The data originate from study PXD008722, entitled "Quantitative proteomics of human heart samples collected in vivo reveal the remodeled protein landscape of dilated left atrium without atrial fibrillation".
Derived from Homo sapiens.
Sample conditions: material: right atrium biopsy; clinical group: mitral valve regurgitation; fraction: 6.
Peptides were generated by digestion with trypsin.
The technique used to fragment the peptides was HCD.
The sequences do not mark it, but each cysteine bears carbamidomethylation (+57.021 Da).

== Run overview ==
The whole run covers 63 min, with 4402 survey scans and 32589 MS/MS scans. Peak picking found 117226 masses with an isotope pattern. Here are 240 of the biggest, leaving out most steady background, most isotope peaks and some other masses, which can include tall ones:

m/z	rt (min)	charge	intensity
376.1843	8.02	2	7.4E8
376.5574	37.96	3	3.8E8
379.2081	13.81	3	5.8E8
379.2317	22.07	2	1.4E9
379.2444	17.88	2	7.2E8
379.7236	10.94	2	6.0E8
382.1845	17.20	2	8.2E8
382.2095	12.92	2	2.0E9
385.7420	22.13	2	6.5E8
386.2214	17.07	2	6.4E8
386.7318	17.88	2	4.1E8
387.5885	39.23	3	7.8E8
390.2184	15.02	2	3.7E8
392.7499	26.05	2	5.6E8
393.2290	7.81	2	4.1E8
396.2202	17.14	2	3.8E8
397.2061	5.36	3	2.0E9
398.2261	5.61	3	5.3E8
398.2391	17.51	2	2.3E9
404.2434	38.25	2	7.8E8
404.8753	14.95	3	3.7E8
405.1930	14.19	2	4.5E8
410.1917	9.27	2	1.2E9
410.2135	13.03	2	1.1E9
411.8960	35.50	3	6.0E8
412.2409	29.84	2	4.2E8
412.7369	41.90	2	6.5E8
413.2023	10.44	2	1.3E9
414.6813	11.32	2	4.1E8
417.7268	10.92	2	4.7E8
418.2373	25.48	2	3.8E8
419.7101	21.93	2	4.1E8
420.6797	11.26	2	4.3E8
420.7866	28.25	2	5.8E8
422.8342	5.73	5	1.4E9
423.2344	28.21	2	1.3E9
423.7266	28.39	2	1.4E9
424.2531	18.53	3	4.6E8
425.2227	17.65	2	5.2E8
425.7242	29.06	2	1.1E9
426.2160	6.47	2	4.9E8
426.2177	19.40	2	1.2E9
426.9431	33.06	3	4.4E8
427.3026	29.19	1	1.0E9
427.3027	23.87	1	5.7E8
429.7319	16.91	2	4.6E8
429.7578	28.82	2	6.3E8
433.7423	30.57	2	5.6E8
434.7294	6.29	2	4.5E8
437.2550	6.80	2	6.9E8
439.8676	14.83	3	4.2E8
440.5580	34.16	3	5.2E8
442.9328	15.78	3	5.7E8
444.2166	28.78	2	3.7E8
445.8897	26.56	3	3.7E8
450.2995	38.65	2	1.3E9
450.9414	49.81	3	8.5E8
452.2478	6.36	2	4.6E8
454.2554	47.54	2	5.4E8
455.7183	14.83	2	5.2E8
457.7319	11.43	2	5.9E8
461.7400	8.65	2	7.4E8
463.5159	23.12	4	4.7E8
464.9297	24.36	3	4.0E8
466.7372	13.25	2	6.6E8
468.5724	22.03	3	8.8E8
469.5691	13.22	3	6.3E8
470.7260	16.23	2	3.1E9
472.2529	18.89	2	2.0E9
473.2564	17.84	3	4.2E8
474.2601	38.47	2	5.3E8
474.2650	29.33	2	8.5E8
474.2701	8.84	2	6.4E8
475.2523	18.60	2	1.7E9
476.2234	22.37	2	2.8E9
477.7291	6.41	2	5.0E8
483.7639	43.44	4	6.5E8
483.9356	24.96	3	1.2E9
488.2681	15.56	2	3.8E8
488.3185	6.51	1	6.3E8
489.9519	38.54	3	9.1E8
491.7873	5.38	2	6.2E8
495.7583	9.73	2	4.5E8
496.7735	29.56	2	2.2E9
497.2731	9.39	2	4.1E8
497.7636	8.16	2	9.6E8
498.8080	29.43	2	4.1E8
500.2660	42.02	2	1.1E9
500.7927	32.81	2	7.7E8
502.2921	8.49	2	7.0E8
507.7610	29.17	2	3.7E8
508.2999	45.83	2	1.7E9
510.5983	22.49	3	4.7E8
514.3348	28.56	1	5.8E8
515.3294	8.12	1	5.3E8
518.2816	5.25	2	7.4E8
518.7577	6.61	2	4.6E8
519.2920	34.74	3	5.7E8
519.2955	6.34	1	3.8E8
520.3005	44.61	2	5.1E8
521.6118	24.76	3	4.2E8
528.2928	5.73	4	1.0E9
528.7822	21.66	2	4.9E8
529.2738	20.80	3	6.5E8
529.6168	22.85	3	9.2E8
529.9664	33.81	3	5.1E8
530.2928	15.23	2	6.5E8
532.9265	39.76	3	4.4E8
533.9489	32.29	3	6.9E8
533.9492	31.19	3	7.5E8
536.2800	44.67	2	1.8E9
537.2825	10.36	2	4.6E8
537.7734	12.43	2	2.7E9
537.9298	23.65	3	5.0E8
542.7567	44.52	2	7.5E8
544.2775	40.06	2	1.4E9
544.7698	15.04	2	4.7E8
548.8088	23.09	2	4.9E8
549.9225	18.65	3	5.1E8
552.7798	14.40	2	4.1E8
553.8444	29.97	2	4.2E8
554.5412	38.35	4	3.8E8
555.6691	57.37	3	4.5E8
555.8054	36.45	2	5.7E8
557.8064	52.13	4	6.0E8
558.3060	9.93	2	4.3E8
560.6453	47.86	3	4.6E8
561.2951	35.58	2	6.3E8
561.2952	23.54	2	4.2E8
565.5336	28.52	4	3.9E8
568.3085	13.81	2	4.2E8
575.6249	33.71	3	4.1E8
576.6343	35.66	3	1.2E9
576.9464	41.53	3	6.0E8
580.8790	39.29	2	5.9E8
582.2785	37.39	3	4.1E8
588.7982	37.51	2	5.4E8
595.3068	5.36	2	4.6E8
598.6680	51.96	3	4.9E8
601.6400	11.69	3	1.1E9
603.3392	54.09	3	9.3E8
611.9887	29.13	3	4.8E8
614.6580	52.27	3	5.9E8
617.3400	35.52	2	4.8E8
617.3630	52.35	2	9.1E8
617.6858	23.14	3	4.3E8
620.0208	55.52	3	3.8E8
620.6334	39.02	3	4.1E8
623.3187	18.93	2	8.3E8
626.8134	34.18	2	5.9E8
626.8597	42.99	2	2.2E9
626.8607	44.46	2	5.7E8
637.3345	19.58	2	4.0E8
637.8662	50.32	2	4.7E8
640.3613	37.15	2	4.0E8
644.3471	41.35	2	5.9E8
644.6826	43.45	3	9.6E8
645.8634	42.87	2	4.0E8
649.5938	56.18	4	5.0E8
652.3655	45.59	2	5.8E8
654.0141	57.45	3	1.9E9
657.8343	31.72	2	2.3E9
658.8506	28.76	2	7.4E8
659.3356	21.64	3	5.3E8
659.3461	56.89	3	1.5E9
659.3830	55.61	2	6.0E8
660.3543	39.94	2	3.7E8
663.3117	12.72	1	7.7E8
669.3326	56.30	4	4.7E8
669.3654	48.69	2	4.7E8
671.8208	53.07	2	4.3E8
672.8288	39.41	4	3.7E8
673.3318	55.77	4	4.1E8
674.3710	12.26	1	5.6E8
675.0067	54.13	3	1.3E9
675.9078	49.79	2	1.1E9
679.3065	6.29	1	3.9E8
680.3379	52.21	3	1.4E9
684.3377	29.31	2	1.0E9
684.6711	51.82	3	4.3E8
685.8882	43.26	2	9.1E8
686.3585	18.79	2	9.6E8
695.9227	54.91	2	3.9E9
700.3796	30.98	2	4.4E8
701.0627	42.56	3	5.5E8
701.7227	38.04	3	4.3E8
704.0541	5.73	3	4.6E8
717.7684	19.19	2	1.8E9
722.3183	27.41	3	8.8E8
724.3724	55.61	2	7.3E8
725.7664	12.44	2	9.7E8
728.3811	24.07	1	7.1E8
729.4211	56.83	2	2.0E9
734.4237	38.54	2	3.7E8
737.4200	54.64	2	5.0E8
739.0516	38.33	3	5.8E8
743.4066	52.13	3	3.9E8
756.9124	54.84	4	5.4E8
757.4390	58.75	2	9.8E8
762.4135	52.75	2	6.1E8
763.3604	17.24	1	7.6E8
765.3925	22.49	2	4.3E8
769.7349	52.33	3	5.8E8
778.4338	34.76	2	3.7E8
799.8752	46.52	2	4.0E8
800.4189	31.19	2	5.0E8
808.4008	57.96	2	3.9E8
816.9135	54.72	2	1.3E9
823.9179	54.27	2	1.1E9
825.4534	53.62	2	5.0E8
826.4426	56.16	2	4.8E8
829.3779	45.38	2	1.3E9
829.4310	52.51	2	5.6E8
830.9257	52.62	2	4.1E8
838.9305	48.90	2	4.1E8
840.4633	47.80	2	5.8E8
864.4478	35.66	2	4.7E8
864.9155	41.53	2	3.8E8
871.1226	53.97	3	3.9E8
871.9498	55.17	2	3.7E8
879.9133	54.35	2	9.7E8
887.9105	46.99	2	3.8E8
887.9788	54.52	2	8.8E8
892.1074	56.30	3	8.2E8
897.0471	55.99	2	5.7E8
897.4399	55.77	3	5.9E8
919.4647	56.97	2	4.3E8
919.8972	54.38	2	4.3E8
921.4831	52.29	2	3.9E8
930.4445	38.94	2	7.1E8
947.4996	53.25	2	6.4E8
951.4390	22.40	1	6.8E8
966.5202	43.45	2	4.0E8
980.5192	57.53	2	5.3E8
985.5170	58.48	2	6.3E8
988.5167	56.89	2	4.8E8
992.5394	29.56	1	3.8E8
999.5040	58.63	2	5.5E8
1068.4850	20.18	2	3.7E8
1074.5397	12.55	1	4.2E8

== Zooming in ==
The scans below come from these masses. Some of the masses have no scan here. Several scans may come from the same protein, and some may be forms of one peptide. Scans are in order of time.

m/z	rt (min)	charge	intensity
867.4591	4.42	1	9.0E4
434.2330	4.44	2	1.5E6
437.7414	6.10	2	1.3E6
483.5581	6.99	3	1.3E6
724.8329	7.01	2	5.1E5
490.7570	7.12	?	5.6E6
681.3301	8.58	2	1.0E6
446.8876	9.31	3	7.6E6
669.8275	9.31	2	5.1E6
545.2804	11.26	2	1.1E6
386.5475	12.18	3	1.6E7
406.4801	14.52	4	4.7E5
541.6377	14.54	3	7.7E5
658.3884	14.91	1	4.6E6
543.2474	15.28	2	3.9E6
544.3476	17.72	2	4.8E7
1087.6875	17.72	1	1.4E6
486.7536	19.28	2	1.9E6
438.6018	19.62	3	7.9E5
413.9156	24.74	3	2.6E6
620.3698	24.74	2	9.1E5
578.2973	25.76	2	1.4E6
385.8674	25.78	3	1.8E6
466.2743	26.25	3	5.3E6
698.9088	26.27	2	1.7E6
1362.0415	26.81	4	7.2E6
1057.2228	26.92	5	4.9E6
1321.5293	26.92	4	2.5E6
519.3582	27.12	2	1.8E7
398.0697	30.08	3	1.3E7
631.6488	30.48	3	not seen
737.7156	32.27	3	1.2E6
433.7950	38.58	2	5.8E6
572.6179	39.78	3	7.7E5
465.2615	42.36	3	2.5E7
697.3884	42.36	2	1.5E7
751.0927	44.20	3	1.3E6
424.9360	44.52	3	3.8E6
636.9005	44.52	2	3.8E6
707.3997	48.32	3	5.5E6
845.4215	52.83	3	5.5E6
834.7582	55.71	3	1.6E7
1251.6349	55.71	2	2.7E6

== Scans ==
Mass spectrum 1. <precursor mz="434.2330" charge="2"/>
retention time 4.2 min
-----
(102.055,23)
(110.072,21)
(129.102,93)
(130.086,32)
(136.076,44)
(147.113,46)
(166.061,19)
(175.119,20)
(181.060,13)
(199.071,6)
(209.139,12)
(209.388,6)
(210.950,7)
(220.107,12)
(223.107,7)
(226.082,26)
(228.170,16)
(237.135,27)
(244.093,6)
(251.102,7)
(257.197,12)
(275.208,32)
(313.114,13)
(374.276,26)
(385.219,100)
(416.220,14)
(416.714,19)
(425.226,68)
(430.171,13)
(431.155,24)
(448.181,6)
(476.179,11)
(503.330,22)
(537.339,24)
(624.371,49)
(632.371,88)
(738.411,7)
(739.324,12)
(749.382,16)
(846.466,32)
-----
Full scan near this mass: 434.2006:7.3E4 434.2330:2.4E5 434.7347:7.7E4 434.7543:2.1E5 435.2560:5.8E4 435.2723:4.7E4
Peptide call: ENSYVKK 99%
Source protein: Tropomodulin-1 (TMOD1, P28289)
Annotation: 102.055 a1, 129.102 y1-H2O, 130.086 y1-NH3, 136.076 immonium Y, 147.113 y1, 226.082 b2-H2O, 244.093 b2, 257.197 y2-H2O, 275.208 y2, 313.114 b3-H2O, 374.276 y3, 425.226 precursor-H2O++, 476.179 b4-H2O, 537.339 y4, 624.371 y5, 738.411 y6

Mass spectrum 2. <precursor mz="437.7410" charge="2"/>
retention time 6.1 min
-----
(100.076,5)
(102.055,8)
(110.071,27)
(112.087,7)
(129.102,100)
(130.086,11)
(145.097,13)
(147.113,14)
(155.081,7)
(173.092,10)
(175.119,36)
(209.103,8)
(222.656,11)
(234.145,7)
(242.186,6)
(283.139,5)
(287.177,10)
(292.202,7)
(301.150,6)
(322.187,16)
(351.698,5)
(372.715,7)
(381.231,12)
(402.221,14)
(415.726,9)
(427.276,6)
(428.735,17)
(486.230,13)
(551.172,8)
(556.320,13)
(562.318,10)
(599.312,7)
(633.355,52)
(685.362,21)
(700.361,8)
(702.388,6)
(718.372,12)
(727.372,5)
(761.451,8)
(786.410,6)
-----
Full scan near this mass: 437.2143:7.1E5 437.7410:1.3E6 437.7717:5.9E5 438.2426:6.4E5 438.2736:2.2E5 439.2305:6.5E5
Peptide call: ATEELRR 98%
Source protein: Laminin subunit beta-2 (LAMB2, P55268) (or a close relative)
Annotation: 102.055 immonium E, 112.087 immonium R-NH3, 145.097 a2, 155.081 b2-H2O, 173.092 b2, 175.119 y1, 287.177 y4++, 351.698 y5++, 402.221 y6++, 427.276 y3-NH3, 428.735 precursor-H2O++, 556.320 y4-NH3, 685.362 y5-NH3, 700.361 b6, 702.388 y5, 786.410 y6-NH3

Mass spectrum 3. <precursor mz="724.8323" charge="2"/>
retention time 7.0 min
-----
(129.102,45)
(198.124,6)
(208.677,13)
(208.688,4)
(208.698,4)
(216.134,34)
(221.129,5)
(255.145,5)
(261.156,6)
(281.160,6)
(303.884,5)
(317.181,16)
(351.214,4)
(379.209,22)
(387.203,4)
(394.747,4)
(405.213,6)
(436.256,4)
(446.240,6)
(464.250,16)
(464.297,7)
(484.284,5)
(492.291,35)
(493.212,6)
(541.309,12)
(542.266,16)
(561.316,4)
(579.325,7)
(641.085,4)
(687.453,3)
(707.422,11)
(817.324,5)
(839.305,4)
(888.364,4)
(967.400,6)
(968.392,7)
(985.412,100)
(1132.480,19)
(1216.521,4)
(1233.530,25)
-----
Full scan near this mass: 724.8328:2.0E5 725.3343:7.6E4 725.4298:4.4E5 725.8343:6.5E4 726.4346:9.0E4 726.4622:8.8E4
Peptide call: SKTFPACDGSHNK 99%
Source protein: CDGSH iron-sulfur domain-containing protein 2 (CISD2, Q8N5K1)
Annotation: 129.102 y1-H2O, 198.124 b2-H2O, 216.134 b2, 261.156 y2, 317.181 b3, 436.256 a4, 446.240 b4-H2O, 464.250 b4, 493.212 y9++, 542.266 y5, 817.324 y7, 888.364 y8, 967.400 y9-H2O, 968.392 y9-NH3, 985.412 y9, 1132.480 y10, 1233.530 y11

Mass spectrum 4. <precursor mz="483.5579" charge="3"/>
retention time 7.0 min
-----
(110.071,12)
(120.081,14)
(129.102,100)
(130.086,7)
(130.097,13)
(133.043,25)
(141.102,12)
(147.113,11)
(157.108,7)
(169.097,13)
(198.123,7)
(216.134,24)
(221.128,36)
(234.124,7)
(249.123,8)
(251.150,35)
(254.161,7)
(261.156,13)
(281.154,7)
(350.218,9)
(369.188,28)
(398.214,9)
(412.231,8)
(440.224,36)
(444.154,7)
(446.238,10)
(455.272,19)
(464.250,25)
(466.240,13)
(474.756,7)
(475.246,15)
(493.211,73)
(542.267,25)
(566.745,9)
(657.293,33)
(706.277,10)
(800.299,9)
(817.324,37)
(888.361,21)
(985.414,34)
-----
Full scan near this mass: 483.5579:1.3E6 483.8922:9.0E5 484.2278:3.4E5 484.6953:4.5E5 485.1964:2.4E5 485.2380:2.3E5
Same neutral mass as scan 3, in a different charge state and at about the same time. Recurring here: that scan's b2, b4, y2, y5, y7, y8, y9 and y9++.
Peptide call: SKTFPACDGSHNK 99%
Source protein: CDGSH iron-sulfur domain-containing protein 2 (CISD2, Q8N5K1)
Annotation: 110.071 immonium H, 120.081 immonium F, 129.102 y1-H2O, 130.086 y1-NH3, 133.043 immonium C(cam), 141.102 internal PA-CO, 147.113 y1, 169.097 internal PA, 198.123 b2-H2O, 216.134 b2, 221.128 internal TF-CO, 234.124 y4-H2O++, 249.123 internal TF, 261.156 y2, 281.154 b5++, 398.214 y3, 444.154 internal PACD, 446.238 b4-H2O, 464.250 b4, 493.211 y9++, 542.267 y5, 566.745 y10++, 657.293 y6, 800.299 y7-NH3, 817.324 y7, 888.361 y8, 985.414 y9

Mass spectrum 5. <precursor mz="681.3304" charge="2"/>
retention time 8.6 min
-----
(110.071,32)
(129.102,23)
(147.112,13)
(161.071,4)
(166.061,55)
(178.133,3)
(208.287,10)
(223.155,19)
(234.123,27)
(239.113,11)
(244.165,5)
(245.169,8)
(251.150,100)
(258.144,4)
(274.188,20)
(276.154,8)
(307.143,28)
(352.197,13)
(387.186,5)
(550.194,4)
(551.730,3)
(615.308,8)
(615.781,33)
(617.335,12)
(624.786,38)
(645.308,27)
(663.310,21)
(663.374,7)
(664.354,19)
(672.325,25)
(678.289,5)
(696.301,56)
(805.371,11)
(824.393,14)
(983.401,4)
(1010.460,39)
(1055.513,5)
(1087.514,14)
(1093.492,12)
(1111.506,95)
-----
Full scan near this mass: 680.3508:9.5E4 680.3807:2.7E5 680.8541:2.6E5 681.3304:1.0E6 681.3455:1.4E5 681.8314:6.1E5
Peptide call: IHTGEKPYECK 50%; else LHTGEKPYECK 50%
Source protein: Zinc finger protein 121 (ZNF121, P58317) (or a close relative)
Annotation under the best match: 110.071 immonium H, 129.102 y1-H2O, 147.112 y1, 223.155 a2, 239.113 internal HT, 251.150 b2, 258.144 internal EK, 307.143 y2, 352.197 b3, 550.194 internal PYEC, 615.781 y10-H2O++, 624.786 y10++, 672.325 precursor-H2O++, 678.289 y5-H2O, 696.301 y5, 824.393 y6, 1010.460 y8, 1055.513 b9, 1093.492 y9-H2O, 1111.506 y9

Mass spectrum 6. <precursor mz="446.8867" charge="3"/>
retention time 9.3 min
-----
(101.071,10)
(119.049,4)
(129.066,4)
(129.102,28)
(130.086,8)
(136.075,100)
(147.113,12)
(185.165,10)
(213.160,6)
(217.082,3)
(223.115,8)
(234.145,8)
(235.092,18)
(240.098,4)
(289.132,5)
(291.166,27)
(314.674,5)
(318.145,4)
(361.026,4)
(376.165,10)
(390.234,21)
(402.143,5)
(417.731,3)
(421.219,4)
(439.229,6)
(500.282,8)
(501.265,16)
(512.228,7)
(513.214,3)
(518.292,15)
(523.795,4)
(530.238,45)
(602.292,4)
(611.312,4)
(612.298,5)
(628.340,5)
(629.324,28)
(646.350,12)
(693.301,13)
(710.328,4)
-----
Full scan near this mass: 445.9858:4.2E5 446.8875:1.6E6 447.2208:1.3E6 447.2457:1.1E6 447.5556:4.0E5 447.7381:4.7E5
Peptide call: KCSPGYQQVGSK 99%
Source protein: Protein disulfide isomerase CRELD1 (CRELD1, Q96HD1)
Annotation: 101.071 immonium Q, 129.102 y1-H2O, 130.086 y1-NH3, 136.075 immonium Y, 147.113 y1, 234.145 y2, 289.132 b2, 291.166 y3, 314.674 y6-H2O++, 318.145 internal PGY, 376.165 b3, 390.234 y4, 402.143 internal CSPG, 500.282 y5-H2O, 501.265 y5-NH3, 512.228 b5-H2O, 513.214 b5-NH3, 518.292 y5, 530.238 b5, 628.340 y6-H2O, 629.324 y6-NH3, 646.350 y6, 693.301 b6

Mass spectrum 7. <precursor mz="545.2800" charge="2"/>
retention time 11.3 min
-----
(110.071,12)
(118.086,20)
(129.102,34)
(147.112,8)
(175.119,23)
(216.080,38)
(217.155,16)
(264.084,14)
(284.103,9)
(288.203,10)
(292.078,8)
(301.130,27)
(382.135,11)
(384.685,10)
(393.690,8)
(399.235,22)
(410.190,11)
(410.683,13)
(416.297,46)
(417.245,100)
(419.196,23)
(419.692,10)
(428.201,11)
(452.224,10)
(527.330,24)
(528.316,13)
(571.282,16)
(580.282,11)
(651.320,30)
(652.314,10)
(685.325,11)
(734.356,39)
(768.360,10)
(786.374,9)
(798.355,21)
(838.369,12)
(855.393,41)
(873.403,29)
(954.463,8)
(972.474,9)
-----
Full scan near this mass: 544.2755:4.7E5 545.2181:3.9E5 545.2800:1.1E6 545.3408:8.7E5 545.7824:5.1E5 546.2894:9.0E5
Peptide call: KENQANTSVV 99%
Source protein: Ferroportin (SLC40A1, Q9NP59)
Annotation: 118.086 y1, 217.155 y2, 384.685 b7-H2O++, 393.690 b7++, 428.201 b8-H2O++, 571.282 b5, 685.325 b6, 768.360 b7-H2O, 786.374 b7, 855.393 b8-H2O, 873.403 b8, 954.463 b9-H2O, 972.474 b9

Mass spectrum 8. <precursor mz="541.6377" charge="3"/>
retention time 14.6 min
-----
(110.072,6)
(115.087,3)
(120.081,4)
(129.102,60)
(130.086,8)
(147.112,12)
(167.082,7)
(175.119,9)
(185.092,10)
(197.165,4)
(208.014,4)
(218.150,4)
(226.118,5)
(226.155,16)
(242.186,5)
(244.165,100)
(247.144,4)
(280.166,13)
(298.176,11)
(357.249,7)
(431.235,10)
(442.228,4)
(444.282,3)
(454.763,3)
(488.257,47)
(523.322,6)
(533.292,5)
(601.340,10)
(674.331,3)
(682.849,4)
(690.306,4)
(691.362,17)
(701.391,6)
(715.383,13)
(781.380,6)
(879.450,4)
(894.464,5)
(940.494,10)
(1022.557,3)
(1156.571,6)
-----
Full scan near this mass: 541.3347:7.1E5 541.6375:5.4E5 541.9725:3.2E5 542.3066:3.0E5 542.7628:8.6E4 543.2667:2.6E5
Peptide call: KLPKSEPQNLGGAAGR 99%
Source protein: Ras-related protein Rab-5B (RAB5B, P61020)
Annotation: 175.119 y1, 242.186 b2, 431.235 y5, 442.228 internal PKSE, 454.763 b8++, 488.257 y6, 601.340 y7, 682.849 y14-NH3++, 691.362 y14++, 715.383 y8, 940.494 y10, 1022.557 b9, 1156.571 y12

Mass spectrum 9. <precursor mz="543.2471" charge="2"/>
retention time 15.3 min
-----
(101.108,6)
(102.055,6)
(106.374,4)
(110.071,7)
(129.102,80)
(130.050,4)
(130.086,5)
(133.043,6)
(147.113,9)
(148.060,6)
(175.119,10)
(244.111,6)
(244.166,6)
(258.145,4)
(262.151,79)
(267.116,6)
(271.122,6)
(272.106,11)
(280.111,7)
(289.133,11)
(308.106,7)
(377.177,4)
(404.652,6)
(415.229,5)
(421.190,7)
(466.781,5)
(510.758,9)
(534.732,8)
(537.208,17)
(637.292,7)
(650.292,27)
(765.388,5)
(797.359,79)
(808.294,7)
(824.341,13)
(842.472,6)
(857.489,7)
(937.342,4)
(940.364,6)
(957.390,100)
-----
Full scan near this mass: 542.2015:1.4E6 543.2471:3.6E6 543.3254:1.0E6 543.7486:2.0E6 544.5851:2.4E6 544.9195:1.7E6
Peptide call: KCFLCDSR 98%
Source protein: Laminin subunit beta-2 (LAMB2, P55268) (or a close relative)
Annotation: 101.108 a1, 133.043 immonium C(cam), 175.119 y1, 262.151 y2, 271.122 b2-H2O, 272.106 b2-NH3, 280.111 internal CF-CO, 289.133 b2, 308.106 internal CF, 377.177 y3, 421.190 internal CFL, 534.732 precursor-NH3++, 537.208 y4, 650.292 y5, 797.359 y6, 824.341 b6, 940.364 y7-NH3, 957.390 y7

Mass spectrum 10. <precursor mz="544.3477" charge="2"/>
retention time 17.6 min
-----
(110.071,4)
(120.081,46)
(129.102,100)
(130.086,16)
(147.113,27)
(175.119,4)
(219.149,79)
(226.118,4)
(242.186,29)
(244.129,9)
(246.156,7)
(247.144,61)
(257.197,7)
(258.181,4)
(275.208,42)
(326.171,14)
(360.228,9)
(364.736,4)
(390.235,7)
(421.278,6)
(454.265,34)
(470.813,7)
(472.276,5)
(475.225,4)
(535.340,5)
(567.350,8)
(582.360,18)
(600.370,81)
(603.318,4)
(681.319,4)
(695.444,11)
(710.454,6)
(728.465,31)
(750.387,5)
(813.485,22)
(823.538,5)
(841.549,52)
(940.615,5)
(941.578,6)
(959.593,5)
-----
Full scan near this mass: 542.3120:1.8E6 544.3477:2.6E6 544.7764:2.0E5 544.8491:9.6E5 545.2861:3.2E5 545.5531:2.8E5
Peptide call: FVIKPIDKK 99%
Source protein: Moesin (MSN, P26038) (or a close relative)
Annotation: 120.081 immonium F, 129.102 y1-H2O, 130.086 y1-NH3, 147.113 y1, 219.149 a2, 242.186 internal IK, 244.129 internal DK, 247.144 b2, 257.197 y2-H2O, 258.181 y2-NH3, 275.208 y2, 326.171 internal PID, 360.228 b3, 364.736 y6++, 390.235 y3, 421.278 y7++, 454.265 internal KPID, 470.813 y8++, 535.340 precursor-H2O++, 582.360 y5-H2O, 600.370 y5, 710.454 y6-H2O, 728.465 y6, 813.485 b7, 823.538 y7-H2O, 841.549 y7, 940.615 y8, 941.578 b8

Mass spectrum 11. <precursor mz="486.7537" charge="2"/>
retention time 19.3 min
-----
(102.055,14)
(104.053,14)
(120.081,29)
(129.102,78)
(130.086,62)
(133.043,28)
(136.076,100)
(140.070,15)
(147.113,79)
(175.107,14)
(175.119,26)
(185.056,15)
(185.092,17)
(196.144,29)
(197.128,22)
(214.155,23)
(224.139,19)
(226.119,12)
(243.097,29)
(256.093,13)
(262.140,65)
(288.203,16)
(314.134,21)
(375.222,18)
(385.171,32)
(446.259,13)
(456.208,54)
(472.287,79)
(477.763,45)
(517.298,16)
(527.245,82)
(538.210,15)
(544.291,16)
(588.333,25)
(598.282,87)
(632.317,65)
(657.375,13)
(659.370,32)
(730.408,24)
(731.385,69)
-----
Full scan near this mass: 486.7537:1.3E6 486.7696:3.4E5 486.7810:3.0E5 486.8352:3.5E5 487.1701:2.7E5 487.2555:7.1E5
Peptide call: SPELQAEAK 30%; else SPEAATP(+15.99)VGK 30%; else another sequence or form 40%
Source protein: Apolipoprotein A-II (APOA2, P02652), if the peptide is right
Annotation under the best match: 102.055 immonium E, 129.102 y1-H2O, 130.086 y1-NH3, 147.113 y1, 185.092 b2, 314.134 b3, 659.370 y6

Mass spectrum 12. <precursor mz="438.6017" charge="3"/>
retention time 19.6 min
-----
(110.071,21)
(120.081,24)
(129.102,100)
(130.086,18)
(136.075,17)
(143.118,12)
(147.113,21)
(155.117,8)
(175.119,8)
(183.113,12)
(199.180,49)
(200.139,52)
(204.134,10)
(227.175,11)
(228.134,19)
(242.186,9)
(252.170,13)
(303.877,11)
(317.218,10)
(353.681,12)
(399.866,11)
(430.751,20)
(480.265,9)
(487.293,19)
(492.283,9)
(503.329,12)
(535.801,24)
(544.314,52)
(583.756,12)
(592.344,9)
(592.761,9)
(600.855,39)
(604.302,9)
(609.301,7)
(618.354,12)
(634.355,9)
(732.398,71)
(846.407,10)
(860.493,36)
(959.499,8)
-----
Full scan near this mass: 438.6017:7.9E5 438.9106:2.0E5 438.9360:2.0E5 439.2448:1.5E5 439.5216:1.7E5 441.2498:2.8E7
Peptide call: LLNLKNDSLRK 99%
Source protein: Translin (TSN, Q15631)
Annotation: 129.102 y1-H2O, 130.086 y1-NH3, 147.113 y1, 199.180 a2, 200.139 y3-NH3++, 227.175 b2, 228.134 internal LN, 242.186 internal LK, 252.170 y4++, 430.751 y7++, 487.293 y8++, 503.329 y4, 535.801 y9-NH3++, 544.314 y9++, 592.344 y10-NH3++, 600.855 y10++, 618.354 y5, 732.398 y6, 860.493 y7

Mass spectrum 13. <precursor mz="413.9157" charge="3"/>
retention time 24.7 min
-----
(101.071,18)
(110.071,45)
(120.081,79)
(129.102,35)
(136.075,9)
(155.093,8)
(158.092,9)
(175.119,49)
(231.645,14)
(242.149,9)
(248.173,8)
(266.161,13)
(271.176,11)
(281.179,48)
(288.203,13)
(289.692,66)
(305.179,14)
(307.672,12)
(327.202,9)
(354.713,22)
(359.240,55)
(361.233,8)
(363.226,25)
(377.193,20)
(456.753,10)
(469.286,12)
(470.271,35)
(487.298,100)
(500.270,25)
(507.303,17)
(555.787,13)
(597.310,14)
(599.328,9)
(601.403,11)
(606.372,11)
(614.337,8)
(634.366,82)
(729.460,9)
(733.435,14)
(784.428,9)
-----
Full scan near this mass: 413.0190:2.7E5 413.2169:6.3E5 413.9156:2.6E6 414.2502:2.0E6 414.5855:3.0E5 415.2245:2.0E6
Peptide call: HKLQVFQALR 99%
Source protein: GDH/6PGL endoplasmic bifunctional protein (H6PD, O95479)
Annotation: 101.071 immonium Q, 110.071 immonium H, 120.081 immonium F, 158.092 y1-NH3, 175.119 y1, 242.149 internal LQ, 266.161 b2, 271.176 y2-NH3, 288.203 y2, 359.240 y3, 361.233 b3-H2O, 469.286 y4-H2O, 470.271 y4-NH3, 487.298 y4, 507.303 b4, 606.372 b5, 634.366 y5, 733.435 y6

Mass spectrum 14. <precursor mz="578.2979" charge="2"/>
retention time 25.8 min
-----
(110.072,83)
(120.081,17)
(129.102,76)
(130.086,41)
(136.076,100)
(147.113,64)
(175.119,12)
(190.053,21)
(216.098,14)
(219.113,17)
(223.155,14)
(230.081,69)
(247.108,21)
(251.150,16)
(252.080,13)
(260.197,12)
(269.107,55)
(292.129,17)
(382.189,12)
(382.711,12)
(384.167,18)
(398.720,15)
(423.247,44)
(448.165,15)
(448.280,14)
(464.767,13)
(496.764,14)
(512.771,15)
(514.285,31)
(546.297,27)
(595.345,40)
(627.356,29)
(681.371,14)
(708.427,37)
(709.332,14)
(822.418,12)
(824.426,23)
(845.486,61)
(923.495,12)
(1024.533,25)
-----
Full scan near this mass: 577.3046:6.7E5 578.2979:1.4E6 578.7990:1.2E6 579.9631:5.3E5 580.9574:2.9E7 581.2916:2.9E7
Peptide call: YM(+15.99)HLFSTIK 99%
Source protein: Ciliary neurotrophic factor receptor subunit alpha (CNTFR, P26992)
Annotation: 110.072 immonium H, 120.081 immonium F, 129.102 y1-H2O, 130.086 y1-NH3, 136.076 immonium Y, 147.113 y1, 223.155 internal HL-CO, 247.108 b2-CH4SO, 251.150 internal HL, 260.197 y2, 384.167 b3-CH4SO, 423.247 y7++, 448.165 b3, 448.280 y4, 464.767 y8-CH4SO++, 496.764 y8++, 546.297 precursor-CH4SO++, 595.345 y5, 708.427 y6, 845.486 y7

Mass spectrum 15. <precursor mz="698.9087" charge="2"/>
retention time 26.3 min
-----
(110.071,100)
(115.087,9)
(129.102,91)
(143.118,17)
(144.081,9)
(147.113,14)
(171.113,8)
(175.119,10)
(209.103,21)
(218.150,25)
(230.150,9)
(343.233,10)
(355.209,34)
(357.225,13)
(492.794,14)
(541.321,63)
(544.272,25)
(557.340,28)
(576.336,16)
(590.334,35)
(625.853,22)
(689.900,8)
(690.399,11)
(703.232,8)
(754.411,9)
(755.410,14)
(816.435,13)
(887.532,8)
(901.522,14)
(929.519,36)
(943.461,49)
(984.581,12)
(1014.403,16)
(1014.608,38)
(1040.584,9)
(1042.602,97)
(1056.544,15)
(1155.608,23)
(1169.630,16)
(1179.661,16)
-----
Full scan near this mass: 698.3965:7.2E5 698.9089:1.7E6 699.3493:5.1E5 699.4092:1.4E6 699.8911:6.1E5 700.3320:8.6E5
Peptide call: LSRPFQSIIHAK 99%
Source protein: Mitogen-activated protein kinase 14 (MAPK14, Q16539)
Annotation: 110.071 immonium H, 129.102 y1-H2O, 147.113 y1, 209.103 internal HA, 218.150 y2, 355.209 y3, 357.225 b3, 590.334 b10++, 625.853 b11++, 689.900 precursor-H2O++, 690.399 precursor-NH3++, 816.435 b7, 901.522 a8, 929.519 b8, 1014.608 a9, 1040.584 y9, 1042.602 b9, 1179.661 b10

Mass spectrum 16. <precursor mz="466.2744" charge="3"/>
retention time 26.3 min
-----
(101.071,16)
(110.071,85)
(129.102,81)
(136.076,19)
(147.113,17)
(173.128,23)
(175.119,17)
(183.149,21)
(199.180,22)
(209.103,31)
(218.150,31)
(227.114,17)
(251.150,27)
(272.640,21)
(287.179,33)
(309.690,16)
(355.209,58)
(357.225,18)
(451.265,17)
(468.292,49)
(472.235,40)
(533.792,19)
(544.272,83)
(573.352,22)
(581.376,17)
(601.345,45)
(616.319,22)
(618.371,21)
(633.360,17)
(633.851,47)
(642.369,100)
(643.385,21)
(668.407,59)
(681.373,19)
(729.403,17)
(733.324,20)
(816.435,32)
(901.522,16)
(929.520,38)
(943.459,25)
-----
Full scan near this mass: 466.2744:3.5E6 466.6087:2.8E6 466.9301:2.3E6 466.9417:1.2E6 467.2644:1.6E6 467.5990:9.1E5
Same neutral mass as scan 15, in a different charge state and at about the same time. Shared peaks include scan 15's b3, b7, b8, y1, y2 and y3.
Peptide call: LSRPFQSIIHAK 99%
Source protein: Mitogen-activated protein kinase 14 (MAPK14, Q16539)
Annotation: 101.071 immonium Q, 110.071 immonium H, 129.102 y1-H2O, 147.113 y1, 173.128 a2, 209.103 internal HA, 218.150 y2, 251.150 internal IH, 355.209 y3, 357.225 b3, 451.265 y4-NH3, 468.292 y4, 573.352 a5, 581.376 y5, 601.345 b5, 633.360 y11-H2O++, 633.851 y11-NH3++, 642.369 y11++, 668.407 y6, 729.403 b6, 816.435 b7, 901.522 a8, 929.520 b8

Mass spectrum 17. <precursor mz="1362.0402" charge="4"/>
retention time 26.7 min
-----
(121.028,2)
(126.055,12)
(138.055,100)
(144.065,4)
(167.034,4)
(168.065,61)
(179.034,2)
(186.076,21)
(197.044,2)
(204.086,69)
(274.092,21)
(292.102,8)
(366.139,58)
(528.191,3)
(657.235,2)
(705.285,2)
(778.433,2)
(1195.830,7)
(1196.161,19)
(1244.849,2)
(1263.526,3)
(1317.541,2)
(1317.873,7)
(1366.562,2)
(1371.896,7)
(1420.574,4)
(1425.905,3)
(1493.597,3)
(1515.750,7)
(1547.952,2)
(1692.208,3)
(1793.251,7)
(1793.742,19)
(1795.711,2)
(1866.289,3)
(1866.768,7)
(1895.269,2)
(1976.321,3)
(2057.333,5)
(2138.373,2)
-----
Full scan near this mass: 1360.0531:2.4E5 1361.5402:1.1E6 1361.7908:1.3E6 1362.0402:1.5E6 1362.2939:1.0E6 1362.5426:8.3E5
Peptide call: unknown

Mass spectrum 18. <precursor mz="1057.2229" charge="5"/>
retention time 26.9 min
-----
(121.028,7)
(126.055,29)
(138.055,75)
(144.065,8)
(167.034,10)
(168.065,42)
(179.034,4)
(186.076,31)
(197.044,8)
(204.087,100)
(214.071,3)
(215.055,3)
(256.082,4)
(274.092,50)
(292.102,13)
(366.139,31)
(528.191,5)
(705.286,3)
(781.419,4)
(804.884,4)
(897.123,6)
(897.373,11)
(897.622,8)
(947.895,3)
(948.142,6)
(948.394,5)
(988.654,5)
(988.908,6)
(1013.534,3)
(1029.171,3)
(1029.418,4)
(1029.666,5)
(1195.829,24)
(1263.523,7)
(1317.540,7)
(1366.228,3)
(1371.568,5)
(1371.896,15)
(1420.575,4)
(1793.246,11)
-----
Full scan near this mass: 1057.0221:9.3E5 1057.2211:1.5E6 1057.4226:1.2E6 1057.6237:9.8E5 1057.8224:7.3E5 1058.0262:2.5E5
Peptide call: not identified

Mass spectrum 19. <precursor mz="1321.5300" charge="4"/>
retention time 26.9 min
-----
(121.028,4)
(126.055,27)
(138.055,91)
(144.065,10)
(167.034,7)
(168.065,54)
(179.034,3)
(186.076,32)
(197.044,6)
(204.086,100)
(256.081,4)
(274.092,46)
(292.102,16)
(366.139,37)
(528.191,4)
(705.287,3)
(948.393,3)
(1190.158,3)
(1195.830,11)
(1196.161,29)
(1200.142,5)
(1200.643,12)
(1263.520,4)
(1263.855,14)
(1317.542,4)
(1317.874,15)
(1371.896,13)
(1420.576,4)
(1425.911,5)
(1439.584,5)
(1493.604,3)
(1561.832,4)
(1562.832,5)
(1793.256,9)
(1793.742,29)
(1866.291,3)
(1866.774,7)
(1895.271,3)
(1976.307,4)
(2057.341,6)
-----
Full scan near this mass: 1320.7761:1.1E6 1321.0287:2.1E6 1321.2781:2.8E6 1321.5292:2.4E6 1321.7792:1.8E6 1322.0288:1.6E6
Peptide call: unidentified

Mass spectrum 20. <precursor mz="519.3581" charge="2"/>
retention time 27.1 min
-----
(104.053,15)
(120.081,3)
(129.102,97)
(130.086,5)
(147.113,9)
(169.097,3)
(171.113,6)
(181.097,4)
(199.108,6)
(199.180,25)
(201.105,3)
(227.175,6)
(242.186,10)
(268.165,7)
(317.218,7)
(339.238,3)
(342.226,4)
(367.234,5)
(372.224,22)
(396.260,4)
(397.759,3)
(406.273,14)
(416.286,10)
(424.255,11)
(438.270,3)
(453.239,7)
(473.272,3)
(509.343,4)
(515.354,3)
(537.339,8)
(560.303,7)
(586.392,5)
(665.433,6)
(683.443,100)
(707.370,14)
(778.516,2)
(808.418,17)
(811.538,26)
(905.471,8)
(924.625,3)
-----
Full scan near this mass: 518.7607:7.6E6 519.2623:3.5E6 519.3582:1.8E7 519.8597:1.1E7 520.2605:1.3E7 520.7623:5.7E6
Peptide call: LLKPAVVGIK 99%
Source protein: Voltage-dependent calcium channel subunit alpha-2/delta-1 (CACNA2D1, P54289)
Annotation: 129.102 y1-H2O, 130.086 y1-NH3, 147.113 y1, 169.097 internal PA, 171.113 internal AV, 199.180 a2, 227.175 b2, 242.186 y2-H2O, 268.165 internal PAV, 317.218 y3, 339.238 internal LKP, 342.226 y7++, 367.234 internal PAVV, 396.260 internal KPAV, 397.759 y8-NH3++, 406.273 y8++, 416.286 y4, 424.255 internal PAVVG, 515.354 y5, 537.339 internal PAVVGI, 586.392 y6, 683.443 y7, 778.516 b8, 811.538 y8, 924.625 y9

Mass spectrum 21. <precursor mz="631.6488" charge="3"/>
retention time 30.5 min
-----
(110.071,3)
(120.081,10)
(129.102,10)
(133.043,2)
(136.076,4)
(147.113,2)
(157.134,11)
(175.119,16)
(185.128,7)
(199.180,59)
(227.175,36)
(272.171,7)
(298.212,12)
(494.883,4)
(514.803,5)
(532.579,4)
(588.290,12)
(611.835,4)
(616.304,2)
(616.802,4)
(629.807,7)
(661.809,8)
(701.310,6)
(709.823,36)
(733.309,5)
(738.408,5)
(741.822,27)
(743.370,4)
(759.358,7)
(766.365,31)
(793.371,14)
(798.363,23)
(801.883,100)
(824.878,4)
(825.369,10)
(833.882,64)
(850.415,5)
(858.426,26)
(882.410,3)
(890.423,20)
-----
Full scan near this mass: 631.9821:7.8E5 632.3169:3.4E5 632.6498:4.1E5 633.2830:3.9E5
Peptide call: ILALCM(+15.99)GNHELYMRR 99%
Source protein: Moesin (MSN, P26038) (or a close relative)
Annotation: 110.071 immonium H, 133.043 immonium C(cam), 136.076 immonium Y, 157.134 internal LA-CO, 175.119 y1, 185.128 internal LA, 199.180 a2, 227.175 b2, 298.212 b3, 532.579 y12+++, 588.290 y9++, 629.807 y10-CH4SO++, 661.809 y10++, 709.823 y11-CH4SO++, 733.309 y11-NH3++, 738.408 y5, 741.822 y11++, 766.365 y12-CH4SO++, 798.363 y12++, 801.883 y13-CH4SO++, 824.878 y13-H2O++, 825.369 y13-NH3++, 833.882 y13++, 850.415 y6-NH3, 858.426 y14-CH4SO++, 890.423 y14++

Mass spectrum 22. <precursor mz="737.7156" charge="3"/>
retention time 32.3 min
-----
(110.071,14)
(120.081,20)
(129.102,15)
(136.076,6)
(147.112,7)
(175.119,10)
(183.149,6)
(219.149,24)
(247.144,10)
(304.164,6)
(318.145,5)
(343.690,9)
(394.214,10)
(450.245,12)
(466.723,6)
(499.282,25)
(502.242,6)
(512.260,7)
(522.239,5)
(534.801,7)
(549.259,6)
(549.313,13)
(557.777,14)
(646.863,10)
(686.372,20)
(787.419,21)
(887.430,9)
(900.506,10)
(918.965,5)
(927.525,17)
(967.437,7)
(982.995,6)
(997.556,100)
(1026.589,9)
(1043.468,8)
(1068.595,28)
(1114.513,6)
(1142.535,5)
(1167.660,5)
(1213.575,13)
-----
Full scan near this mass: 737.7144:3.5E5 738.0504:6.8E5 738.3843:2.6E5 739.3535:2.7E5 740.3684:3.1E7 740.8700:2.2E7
Peptide call: no reliable match

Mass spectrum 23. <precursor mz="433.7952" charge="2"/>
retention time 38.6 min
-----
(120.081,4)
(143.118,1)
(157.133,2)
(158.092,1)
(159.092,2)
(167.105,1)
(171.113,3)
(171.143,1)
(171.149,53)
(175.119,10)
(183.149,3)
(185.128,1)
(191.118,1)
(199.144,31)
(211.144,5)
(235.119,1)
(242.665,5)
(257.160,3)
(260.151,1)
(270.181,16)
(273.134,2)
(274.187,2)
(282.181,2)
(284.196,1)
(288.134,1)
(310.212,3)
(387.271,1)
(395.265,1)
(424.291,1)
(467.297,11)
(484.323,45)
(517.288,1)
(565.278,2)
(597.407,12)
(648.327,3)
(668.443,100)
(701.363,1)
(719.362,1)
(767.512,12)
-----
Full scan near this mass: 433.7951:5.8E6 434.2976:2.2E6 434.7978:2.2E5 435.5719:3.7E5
Peptide call: VVALPLVR 99%
Source protein: Perilipin-5 (PLIN5, Q00G26)
Annotation: 143.118 internal VA-CO, 157.133 internal AL-CO, 158.092 y1-NH3, 171.113 internal VA, 171.149 a2, 175.119 y1, 183.149 internal LP-CO, 185.128 internal AL, 199.144 b2, 211.144 internal LP, 242.665 y4++, 257.160 y2-NH3, 270.181 b3, 274.187 y2, 282.181 internal ALP, 284.196 internal VAL, 310.212 internal PLV, 387.271 y3, 395.265 internal ALPL, 467.297 y4-NH3, 484.323 y4, 597.407 y5, 668.443 y6, 767.512 y7

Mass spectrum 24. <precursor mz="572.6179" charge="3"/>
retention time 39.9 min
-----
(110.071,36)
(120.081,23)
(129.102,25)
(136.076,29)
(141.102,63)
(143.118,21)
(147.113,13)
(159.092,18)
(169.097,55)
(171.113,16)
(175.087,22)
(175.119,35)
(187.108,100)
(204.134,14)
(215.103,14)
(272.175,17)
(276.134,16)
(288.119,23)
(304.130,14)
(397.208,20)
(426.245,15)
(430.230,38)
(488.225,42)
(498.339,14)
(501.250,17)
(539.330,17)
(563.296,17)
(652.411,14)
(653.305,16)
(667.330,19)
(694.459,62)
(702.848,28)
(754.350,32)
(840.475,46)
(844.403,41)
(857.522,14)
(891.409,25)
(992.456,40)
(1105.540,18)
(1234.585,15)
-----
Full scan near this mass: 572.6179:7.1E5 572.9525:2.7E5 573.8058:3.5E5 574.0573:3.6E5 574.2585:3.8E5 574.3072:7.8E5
Peptide call: DVPAVEITHTFW(+15.99)ER 70%; else another sequence or form 30%
Source protein: Amine oxidase [flavin-containing] A (MAOA, P21397), if the peptide is right
Annotation: 110.071 immonium H, 120.081 immonium F, 141.102 internal PA-CO, 143.118 internal AV-CO, 159.092 immonium W, 169.097 internal PA, 171.113 internal AV, 175.119 y1, 187.108 a2, 215.103 b2, 397.208 internal PAVE, 488.225 y3-H2O, 501.250 y12+++, 653.305 y4, 667.330 y10++, 702.848 y11++, 754.350 y5, 891.409 y6, 992.456 y7, 1105.540 y8, 1234.585 y9

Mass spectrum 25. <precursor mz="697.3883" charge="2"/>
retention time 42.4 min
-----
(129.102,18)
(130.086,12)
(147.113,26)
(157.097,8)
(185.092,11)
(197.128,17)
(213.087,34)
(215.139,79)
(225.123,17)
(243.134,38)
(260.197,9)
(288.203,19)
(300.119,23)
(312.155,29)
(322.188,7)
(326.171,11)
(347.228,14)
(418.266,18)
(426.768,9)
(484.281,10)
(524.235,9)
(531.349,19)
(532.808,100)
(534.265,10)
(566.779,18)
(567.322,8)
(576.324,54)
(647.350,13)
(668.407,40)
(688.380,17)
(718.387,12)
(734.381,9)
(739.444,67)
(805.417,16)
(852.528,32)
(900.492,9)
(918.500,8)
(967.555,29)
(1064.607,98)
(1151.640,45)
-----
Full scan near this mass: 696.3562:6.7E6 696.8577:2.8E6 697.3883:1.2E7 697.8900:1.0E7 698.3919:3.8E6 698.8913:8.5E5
Peptide call: ELSPDIAHLASLK 99%
Source protein: Leucine-rich repeat-containing protein 47 (LRRC47, Q8N1G4)
Annotation: 129.102 y1-H2O, 130.086 y1-NH3, 147.113 y1, 157.097 internal SP-CO, 185.092 internal SP, 213.087 internal PD, 215.139 a2, 225.123 b2-H2O, 243.134 b2, 260.197 y2, 300.119 internal SPD, 312.155 b3-H2O, 322.188 internal IAH, 326.171 internal PDI, 347.228 y3, 418.266 y4, 426.768 y8++, 484.281 y9++, 524.235 b5-H2O, 531.349 y5, 532.808 y10++, 534.265 internal PDIAH, 567.322 y11-H2O++, 576.324 y11++, 647.350 internal PDIAHL, 668.407 y6, 688.380 precursor-H2O++, 739.444 y7, 852.528 y8, 967.555 y9, 1064.607 y10, 1151.640 y11

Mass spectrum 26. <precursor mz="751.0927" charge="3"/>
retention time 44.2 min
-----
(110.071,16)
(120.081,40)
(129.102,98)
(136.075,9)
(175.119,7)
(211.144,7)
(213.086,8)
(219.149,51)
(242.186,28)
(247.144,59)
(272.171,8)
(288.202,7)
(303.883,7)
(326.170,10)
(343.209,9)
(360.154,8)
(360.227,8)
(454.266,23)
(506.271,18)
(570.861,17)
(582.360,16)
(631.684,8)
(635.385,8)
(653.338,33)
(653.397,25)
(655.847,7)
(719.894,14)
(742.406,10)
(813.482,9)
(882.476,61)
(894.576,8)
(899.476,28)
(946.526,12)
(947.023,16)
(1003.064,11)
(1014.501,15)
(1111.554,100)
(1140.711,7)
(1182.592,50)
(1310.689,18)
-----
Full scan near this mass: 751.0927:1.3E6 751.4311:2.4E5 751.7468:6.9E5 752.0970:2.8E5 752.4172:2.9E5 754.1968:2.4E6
Relative to scan 10, this peptide measures about 1163.58 Da heavier. The peaks in common include scan 10's b2, b3 and b7. Moved by the same mass, divided by the ion's charge: that scan's y1 to 1310.689 (y11 here), y6++ to 946.526 (y16++ here), y7++ to 1003.064 (y17++ here).
Peptide call: FVIKPIDKKAPDFVFYAPR 99%
Source protein: Moesin (MSN, P26038) (or a close relative)
Annotation: 120.081 immonium F, 136.075 immonium Y, 175.119 y1, 211.144 internal PI, 213.086 internal PD, 219.149 a2, 242.186 internal IK, 247.144 b2, 272.171 y2, 326.170 internal PID, 343.209 y3, 360.154 internal PDF, 360.227 b3, 454.266 internal KPID, 506.271 y4, 570.861 b10++, 582.360 internal PIDKK, 653.338 y5, 653.397 internal PIDKKA, 655.847 y11++, 719.894 y12++, 813.482 b7, 882.476 y15++, 899.476 y7, 946.526 y16++, 947.023 y16++ isotope, 1003.064 y17++, 1014.501 y8, 1111.554 y9, 1140.711 b10, 1182.592 y10, 1310.689 y11

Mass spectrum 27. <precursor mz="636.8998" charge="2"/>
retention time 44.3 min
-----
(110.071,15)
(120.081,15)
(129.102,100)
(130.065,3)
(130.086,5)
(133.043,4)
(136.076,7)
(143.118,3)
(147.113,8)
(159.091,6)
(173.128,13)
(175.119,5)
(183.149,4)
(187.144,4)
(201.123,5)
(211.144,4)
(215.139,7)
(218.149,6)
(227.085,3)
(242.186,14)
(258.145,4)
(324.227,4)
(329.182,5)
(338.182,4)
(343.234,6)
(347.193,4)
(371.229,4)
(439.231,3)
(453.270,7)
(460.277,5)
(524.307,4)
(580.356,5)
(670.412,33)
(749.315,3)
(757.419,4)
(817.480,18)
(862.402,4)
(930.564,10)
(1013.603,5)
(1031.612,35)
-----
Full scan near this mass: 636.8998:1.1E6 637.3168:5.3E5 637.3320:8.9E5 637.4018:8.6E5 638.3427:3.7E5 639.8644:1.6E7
Peptide call: IKTLFPLIEAK 99%
Source protein: X-ray repair cross-complementing protein 5 (XRCC5, P13010)
Annotation: 120.081 immonium F, 129.102 y1-H2O, 130.086 y1-NH3, 147.113 y1, 183.149 internal PL-CO, 187.144 internal TL-CO, 201.123 y2-NH3, 211.144 internal PL, 215.139 internal TL, 218.149 y2, 242.186 b2, 324.227 internal PLI, 329.182 y3-H2O, 343.234 b3, 347.193 y3, 453.270 internal PLIE, 460.277 y4, 524.307 internal PLIEA, 580.356 y10++, 670.412 y6, 817.480 y7, 930.564 y8, 1013.603 y9-H2O, 1031.612 y9

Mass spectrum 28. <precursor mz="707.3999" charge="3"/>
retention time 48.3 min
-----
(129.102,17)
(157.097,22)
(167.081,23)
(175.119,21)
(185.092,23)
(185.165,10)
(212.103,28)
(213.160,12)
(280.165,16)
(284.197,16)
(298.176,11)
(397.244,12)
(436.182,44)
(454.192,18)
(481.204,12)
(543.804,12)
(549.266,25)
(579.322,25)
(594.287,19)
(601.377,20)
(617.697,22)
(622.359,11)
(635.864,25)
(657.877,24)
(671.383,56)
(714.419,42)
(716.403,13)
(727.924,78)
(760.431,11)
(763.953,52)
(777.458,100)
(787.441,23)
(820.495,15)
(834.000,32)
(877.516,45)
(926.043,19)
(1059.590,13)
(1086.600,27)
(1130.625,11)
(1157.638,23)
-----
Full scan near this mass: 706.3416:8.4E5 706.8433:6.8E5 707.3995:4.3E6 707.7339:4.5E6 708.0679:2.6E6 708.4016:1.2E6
Peptide call: (-17.03)-QASPSIVIALAGNKADLANKR 99%
Source protein: Ras-related protein Rab-5B (RAB5B, P61020)
Annotation: 157.097 internal SP-CO, 167.081 internal SP-H2O, 175.119 y1, 185.092 internal SP, 185.165 internal IV-CO, 213.160 internal IV, 280.165 internal PSI-H2O, 284.197 internal VIA, 298.176 internal PSI, 397.244 internal PSIV, 436.182 b5-H2O, 454.192 b5, 543.804 y10++, 549.266 b6-H2O, 579.322 y11++, 601.377 y5, 617.697 y18+++, 635.864 y12++, 671.383 y13++, 716.403 y6, 727.924 y14++, 777.458 y15++, 787.441 y7, 834.000 y16++, 877.516 y17++, 926.043 y18++, 1086.600 y10, 1157.638 y11

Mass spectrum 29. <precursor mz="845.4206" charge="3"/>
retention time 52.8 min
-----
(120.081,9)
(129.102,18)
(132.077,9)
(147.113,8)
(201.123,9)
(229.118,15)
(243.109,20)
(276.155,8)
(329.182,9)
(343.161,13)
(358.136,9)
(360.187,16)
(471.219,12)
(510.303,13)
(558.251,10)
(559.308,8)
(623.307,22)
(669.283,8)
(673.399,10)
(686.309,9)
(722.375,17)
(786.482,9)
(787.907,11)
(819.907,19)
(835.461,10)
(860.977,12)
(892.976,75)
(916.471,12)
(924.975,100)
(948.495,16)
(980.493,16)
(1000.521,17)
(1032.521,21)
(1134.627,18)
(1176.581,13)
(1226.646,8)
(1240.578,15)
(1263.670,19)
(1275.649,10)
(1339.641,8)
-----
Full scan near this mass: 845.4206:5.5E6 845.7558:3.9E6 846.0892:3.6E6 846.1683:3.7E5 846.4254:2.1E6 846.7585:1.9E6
Peptide call: IDNQSQPLGNKVEM(+15.99)EIVSM(+15.99)LEK 99%
Source protein: Tropomodulin-1 (TMOD1, P28289)
Annotation: 129.102 y1-H2O, 147.113 y1, 201.123 a2, 229.118 b2, 243.109 internal NQ, 276.155 y2, 343.161 b3, 358.136 internal DNQ, 471.219 b4, 510.303 internal PLGNK, 558.251 b5, 559.308 y5-CH4SO, 623.307 y5, 669.283 b6-NH3, 686.309 b6, 722.375 y6, 787.907 y14-CH4SO++, 819.907 y14++, 835.461 y7, 892.976 y16-CH4SO++, 924.975 y16++, 980.493 y17-NH3++, 1000.521 y18-CH4SO++, 1032.521 y18++, 1176.581 y10-CH4SO, 1240.578 y10, 1275.649 y11-CH4SO, 1339.641 y11

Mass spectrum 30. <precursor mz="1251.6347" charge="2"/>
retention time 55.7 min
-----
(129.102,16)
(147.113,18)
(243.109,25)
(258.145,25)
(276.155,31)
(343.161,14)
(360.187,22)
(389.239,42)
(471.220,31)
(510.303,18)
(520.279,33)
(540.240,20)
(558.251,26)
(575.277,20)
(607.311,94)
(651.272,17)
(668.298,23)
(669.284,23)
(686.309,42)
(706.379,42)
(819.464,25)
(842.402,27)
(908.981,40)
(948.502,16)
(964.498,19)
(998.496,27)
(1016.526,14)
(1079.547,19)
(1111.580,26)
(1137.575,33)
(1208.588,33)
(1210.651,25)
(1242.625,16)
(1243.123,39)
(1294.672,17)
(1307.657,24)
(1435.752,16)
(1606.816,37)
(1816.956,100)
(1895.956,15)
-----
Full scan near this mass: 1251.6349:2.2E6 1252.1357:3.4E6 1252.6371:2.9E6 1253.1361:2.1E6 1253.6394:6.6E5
Relative to scan 29, this peptide measures about 31.99 Da lighter. Shared peaks include that scan's b3, b4, b5, b6, y1 and y2. Moved by the same mass, divided by the ion's charge: scan 29's y10 to 1208.588, y11 to 1307.657, y16++ to 908.981, y18++ to 1016.526.
Peptide call: IDNQSQPLGNKVEMEIVSMLEK 99%
Source protein: Tropomodulin-1 (TMOD1, P28289)
Annotation: 129.102 y1-H2O, 147.113 y1, 243.109 internal NQ, 258.145 y2-H2O, 276.155 y2, 343.161 b3, 389.239 y3, 471.220 b4, 510.303 internal PLGNK, 520.279 y4, 540.240 b5-H2O, 558.251 b5, 607.311 y5, 668.298 b6-H2O, 669.284 b6-NH3, 686.309 b6, 706.379 y6, 819.464 y7, 842.402 b15++, 908.981 y16++, 948.502 y8, 964.498 y17-NH3++, 1016.526 y18++, 1079.547 y9, 1137.575 y20++, 1208.588 y10, 1242.625 precursor-H2O++, 1243.123 precursor-NH3++, 1294.672 b12, 1307.657 y11, 1435.752 y12, 1606.816 y14, 1816.956 y16, 1895.956 b17

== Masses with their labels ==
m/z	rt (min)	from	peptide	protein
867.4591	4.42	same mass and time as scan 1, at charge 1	ENSYVKK	TMOD1
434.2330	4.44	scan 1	ENSYVKK	TMOD1
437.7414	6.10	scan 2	ATEELRR	LAMB2 (or a close relative)
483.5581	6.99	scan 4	SKTFPACDGSHNK	CISD2
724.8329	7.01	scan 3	SKTFPACDGSHNK	CISD2
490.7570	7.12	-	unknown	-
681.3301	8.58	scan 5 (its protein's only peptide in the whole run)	IHTGEKPYECK (I or L uncertain)	ZNF121 (or a close relative) (rests on one peptide)
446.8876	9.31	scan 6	KCSPGYQQVGSK	CRELD1
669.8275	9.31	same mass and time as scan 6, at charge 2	KCSPGYQQVGSK	CRELD1
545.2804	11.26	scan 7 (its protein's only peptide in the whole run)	KENQANTSVV	SLC40A1 (rests on one peptide)
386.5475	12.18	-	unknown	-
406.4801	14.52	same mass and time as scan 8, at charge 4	KLPKSEPQNLGGAAGR	RAB5B
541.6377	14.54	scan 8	KLPKSEPQNLGGAAGR	RAB5B
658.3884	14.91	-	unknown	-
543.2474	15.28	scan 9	KCFLCDSR	LAMB2 (or a close relative)
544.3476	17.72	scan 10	FVIKPIDKK	MSN (or a close relative)
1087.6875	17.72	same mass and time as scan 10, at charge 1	FVIKPIDKK	MSN (or a close relative)
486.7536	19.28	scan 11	SPELQAEAK (only a guess)	APOA2, if the peptide is right
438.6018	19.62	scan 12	LLNLKNDSLRK	TSN
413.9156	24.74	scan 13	HKLQVFQALR	H6PD
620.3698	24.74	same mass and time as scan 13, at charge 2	HKLQVFQALR	H6PD
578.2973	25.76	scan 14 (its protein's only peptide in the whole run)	YM(+15.99)HLFSTIK	CNTFR (rests on one peptide)
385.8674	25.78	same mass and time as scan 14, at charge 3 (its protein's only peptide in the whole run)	YM(+15.99)HLFSTIK	CNTFR (rests on one peptide)
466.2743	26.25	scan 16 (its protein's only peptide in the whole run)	LSRPFQSIIHAK	MAPK14 (rests on one peptide)
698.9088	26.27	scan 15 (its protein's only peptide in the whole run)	LSRPFQSIIHAK	MAPK14 (rests on one peptide)
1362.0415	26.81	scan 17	unknown	-
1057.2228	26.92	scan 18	unknown	-
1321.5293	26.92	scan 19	unknown	-
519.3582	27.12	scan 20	LLKPAVVGIK	CACNA2D1
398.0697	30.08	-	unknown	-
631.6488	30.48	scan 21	ILALCM(+15.99)GNHELYMRR	MSN (or a close relative)
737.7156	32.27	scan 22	unknown	-
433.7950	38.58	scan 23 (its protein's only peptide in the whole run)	VVALPLVR	PLIN5 (rests on one peptide)
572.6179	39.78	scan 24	DVPAVEITHTFW(+15.99)ER (uncertain)	MAOA, if the peptide is right
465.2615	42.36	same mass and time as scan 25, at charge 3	ELSPDIAHLASLK	LRRC47
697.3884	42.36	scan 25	ELSPDIAHLASLK	LRRC47
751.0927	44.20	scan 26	FVIKPIDKKAPDFVFYAPR	MSN (or a close relative)
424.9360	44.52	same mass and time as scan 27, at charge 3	IKTLFPLIEAK	XRCC5
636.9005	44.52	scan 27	IKTLFPLIEAK	XRCC5
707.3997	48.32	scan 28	(-17.03)-QASPSIVIALAGNKADLANKR	RAB5B
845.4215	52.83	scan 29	IDNQSQPLGNKVEM(+15.99)EIVSM(+15.99)LEK	TMOD1
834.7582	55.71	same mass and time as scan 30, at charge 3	IDNQSQPLGNKVEMEIVSMLEK	TMOD1
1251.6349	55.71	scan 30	IDNQSQPLGNKVEMEIVSMLEK	TMOD1

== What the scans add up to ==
- Scans 1, 29 and 30: 2 peptides of Tropomodulin-1 (TMOD1, P28289). These scans cover residues 222-228 and 287-308 of its 359 residues.
- Scans 2 and 9: 2 peptides of Laminin subunit beta-2 (LAMB2, P55268). These scans cover residues 87-94 and 1261-1267 of its 1798 residues. Each could also come from a close relative.
- Scans 8 and 28: 2 peptides of Ras-related protein Rab-5B (RAB5B, P61020). These scans cover residues 121-141 and 180-195 of its 215 residues.
- Scans 10, 21 and 26: 3 peptides of Moesin (MSN, P26038). These scans cover residues 255-273 and 280-294 of its 577 residues. Each could also come from a close relative.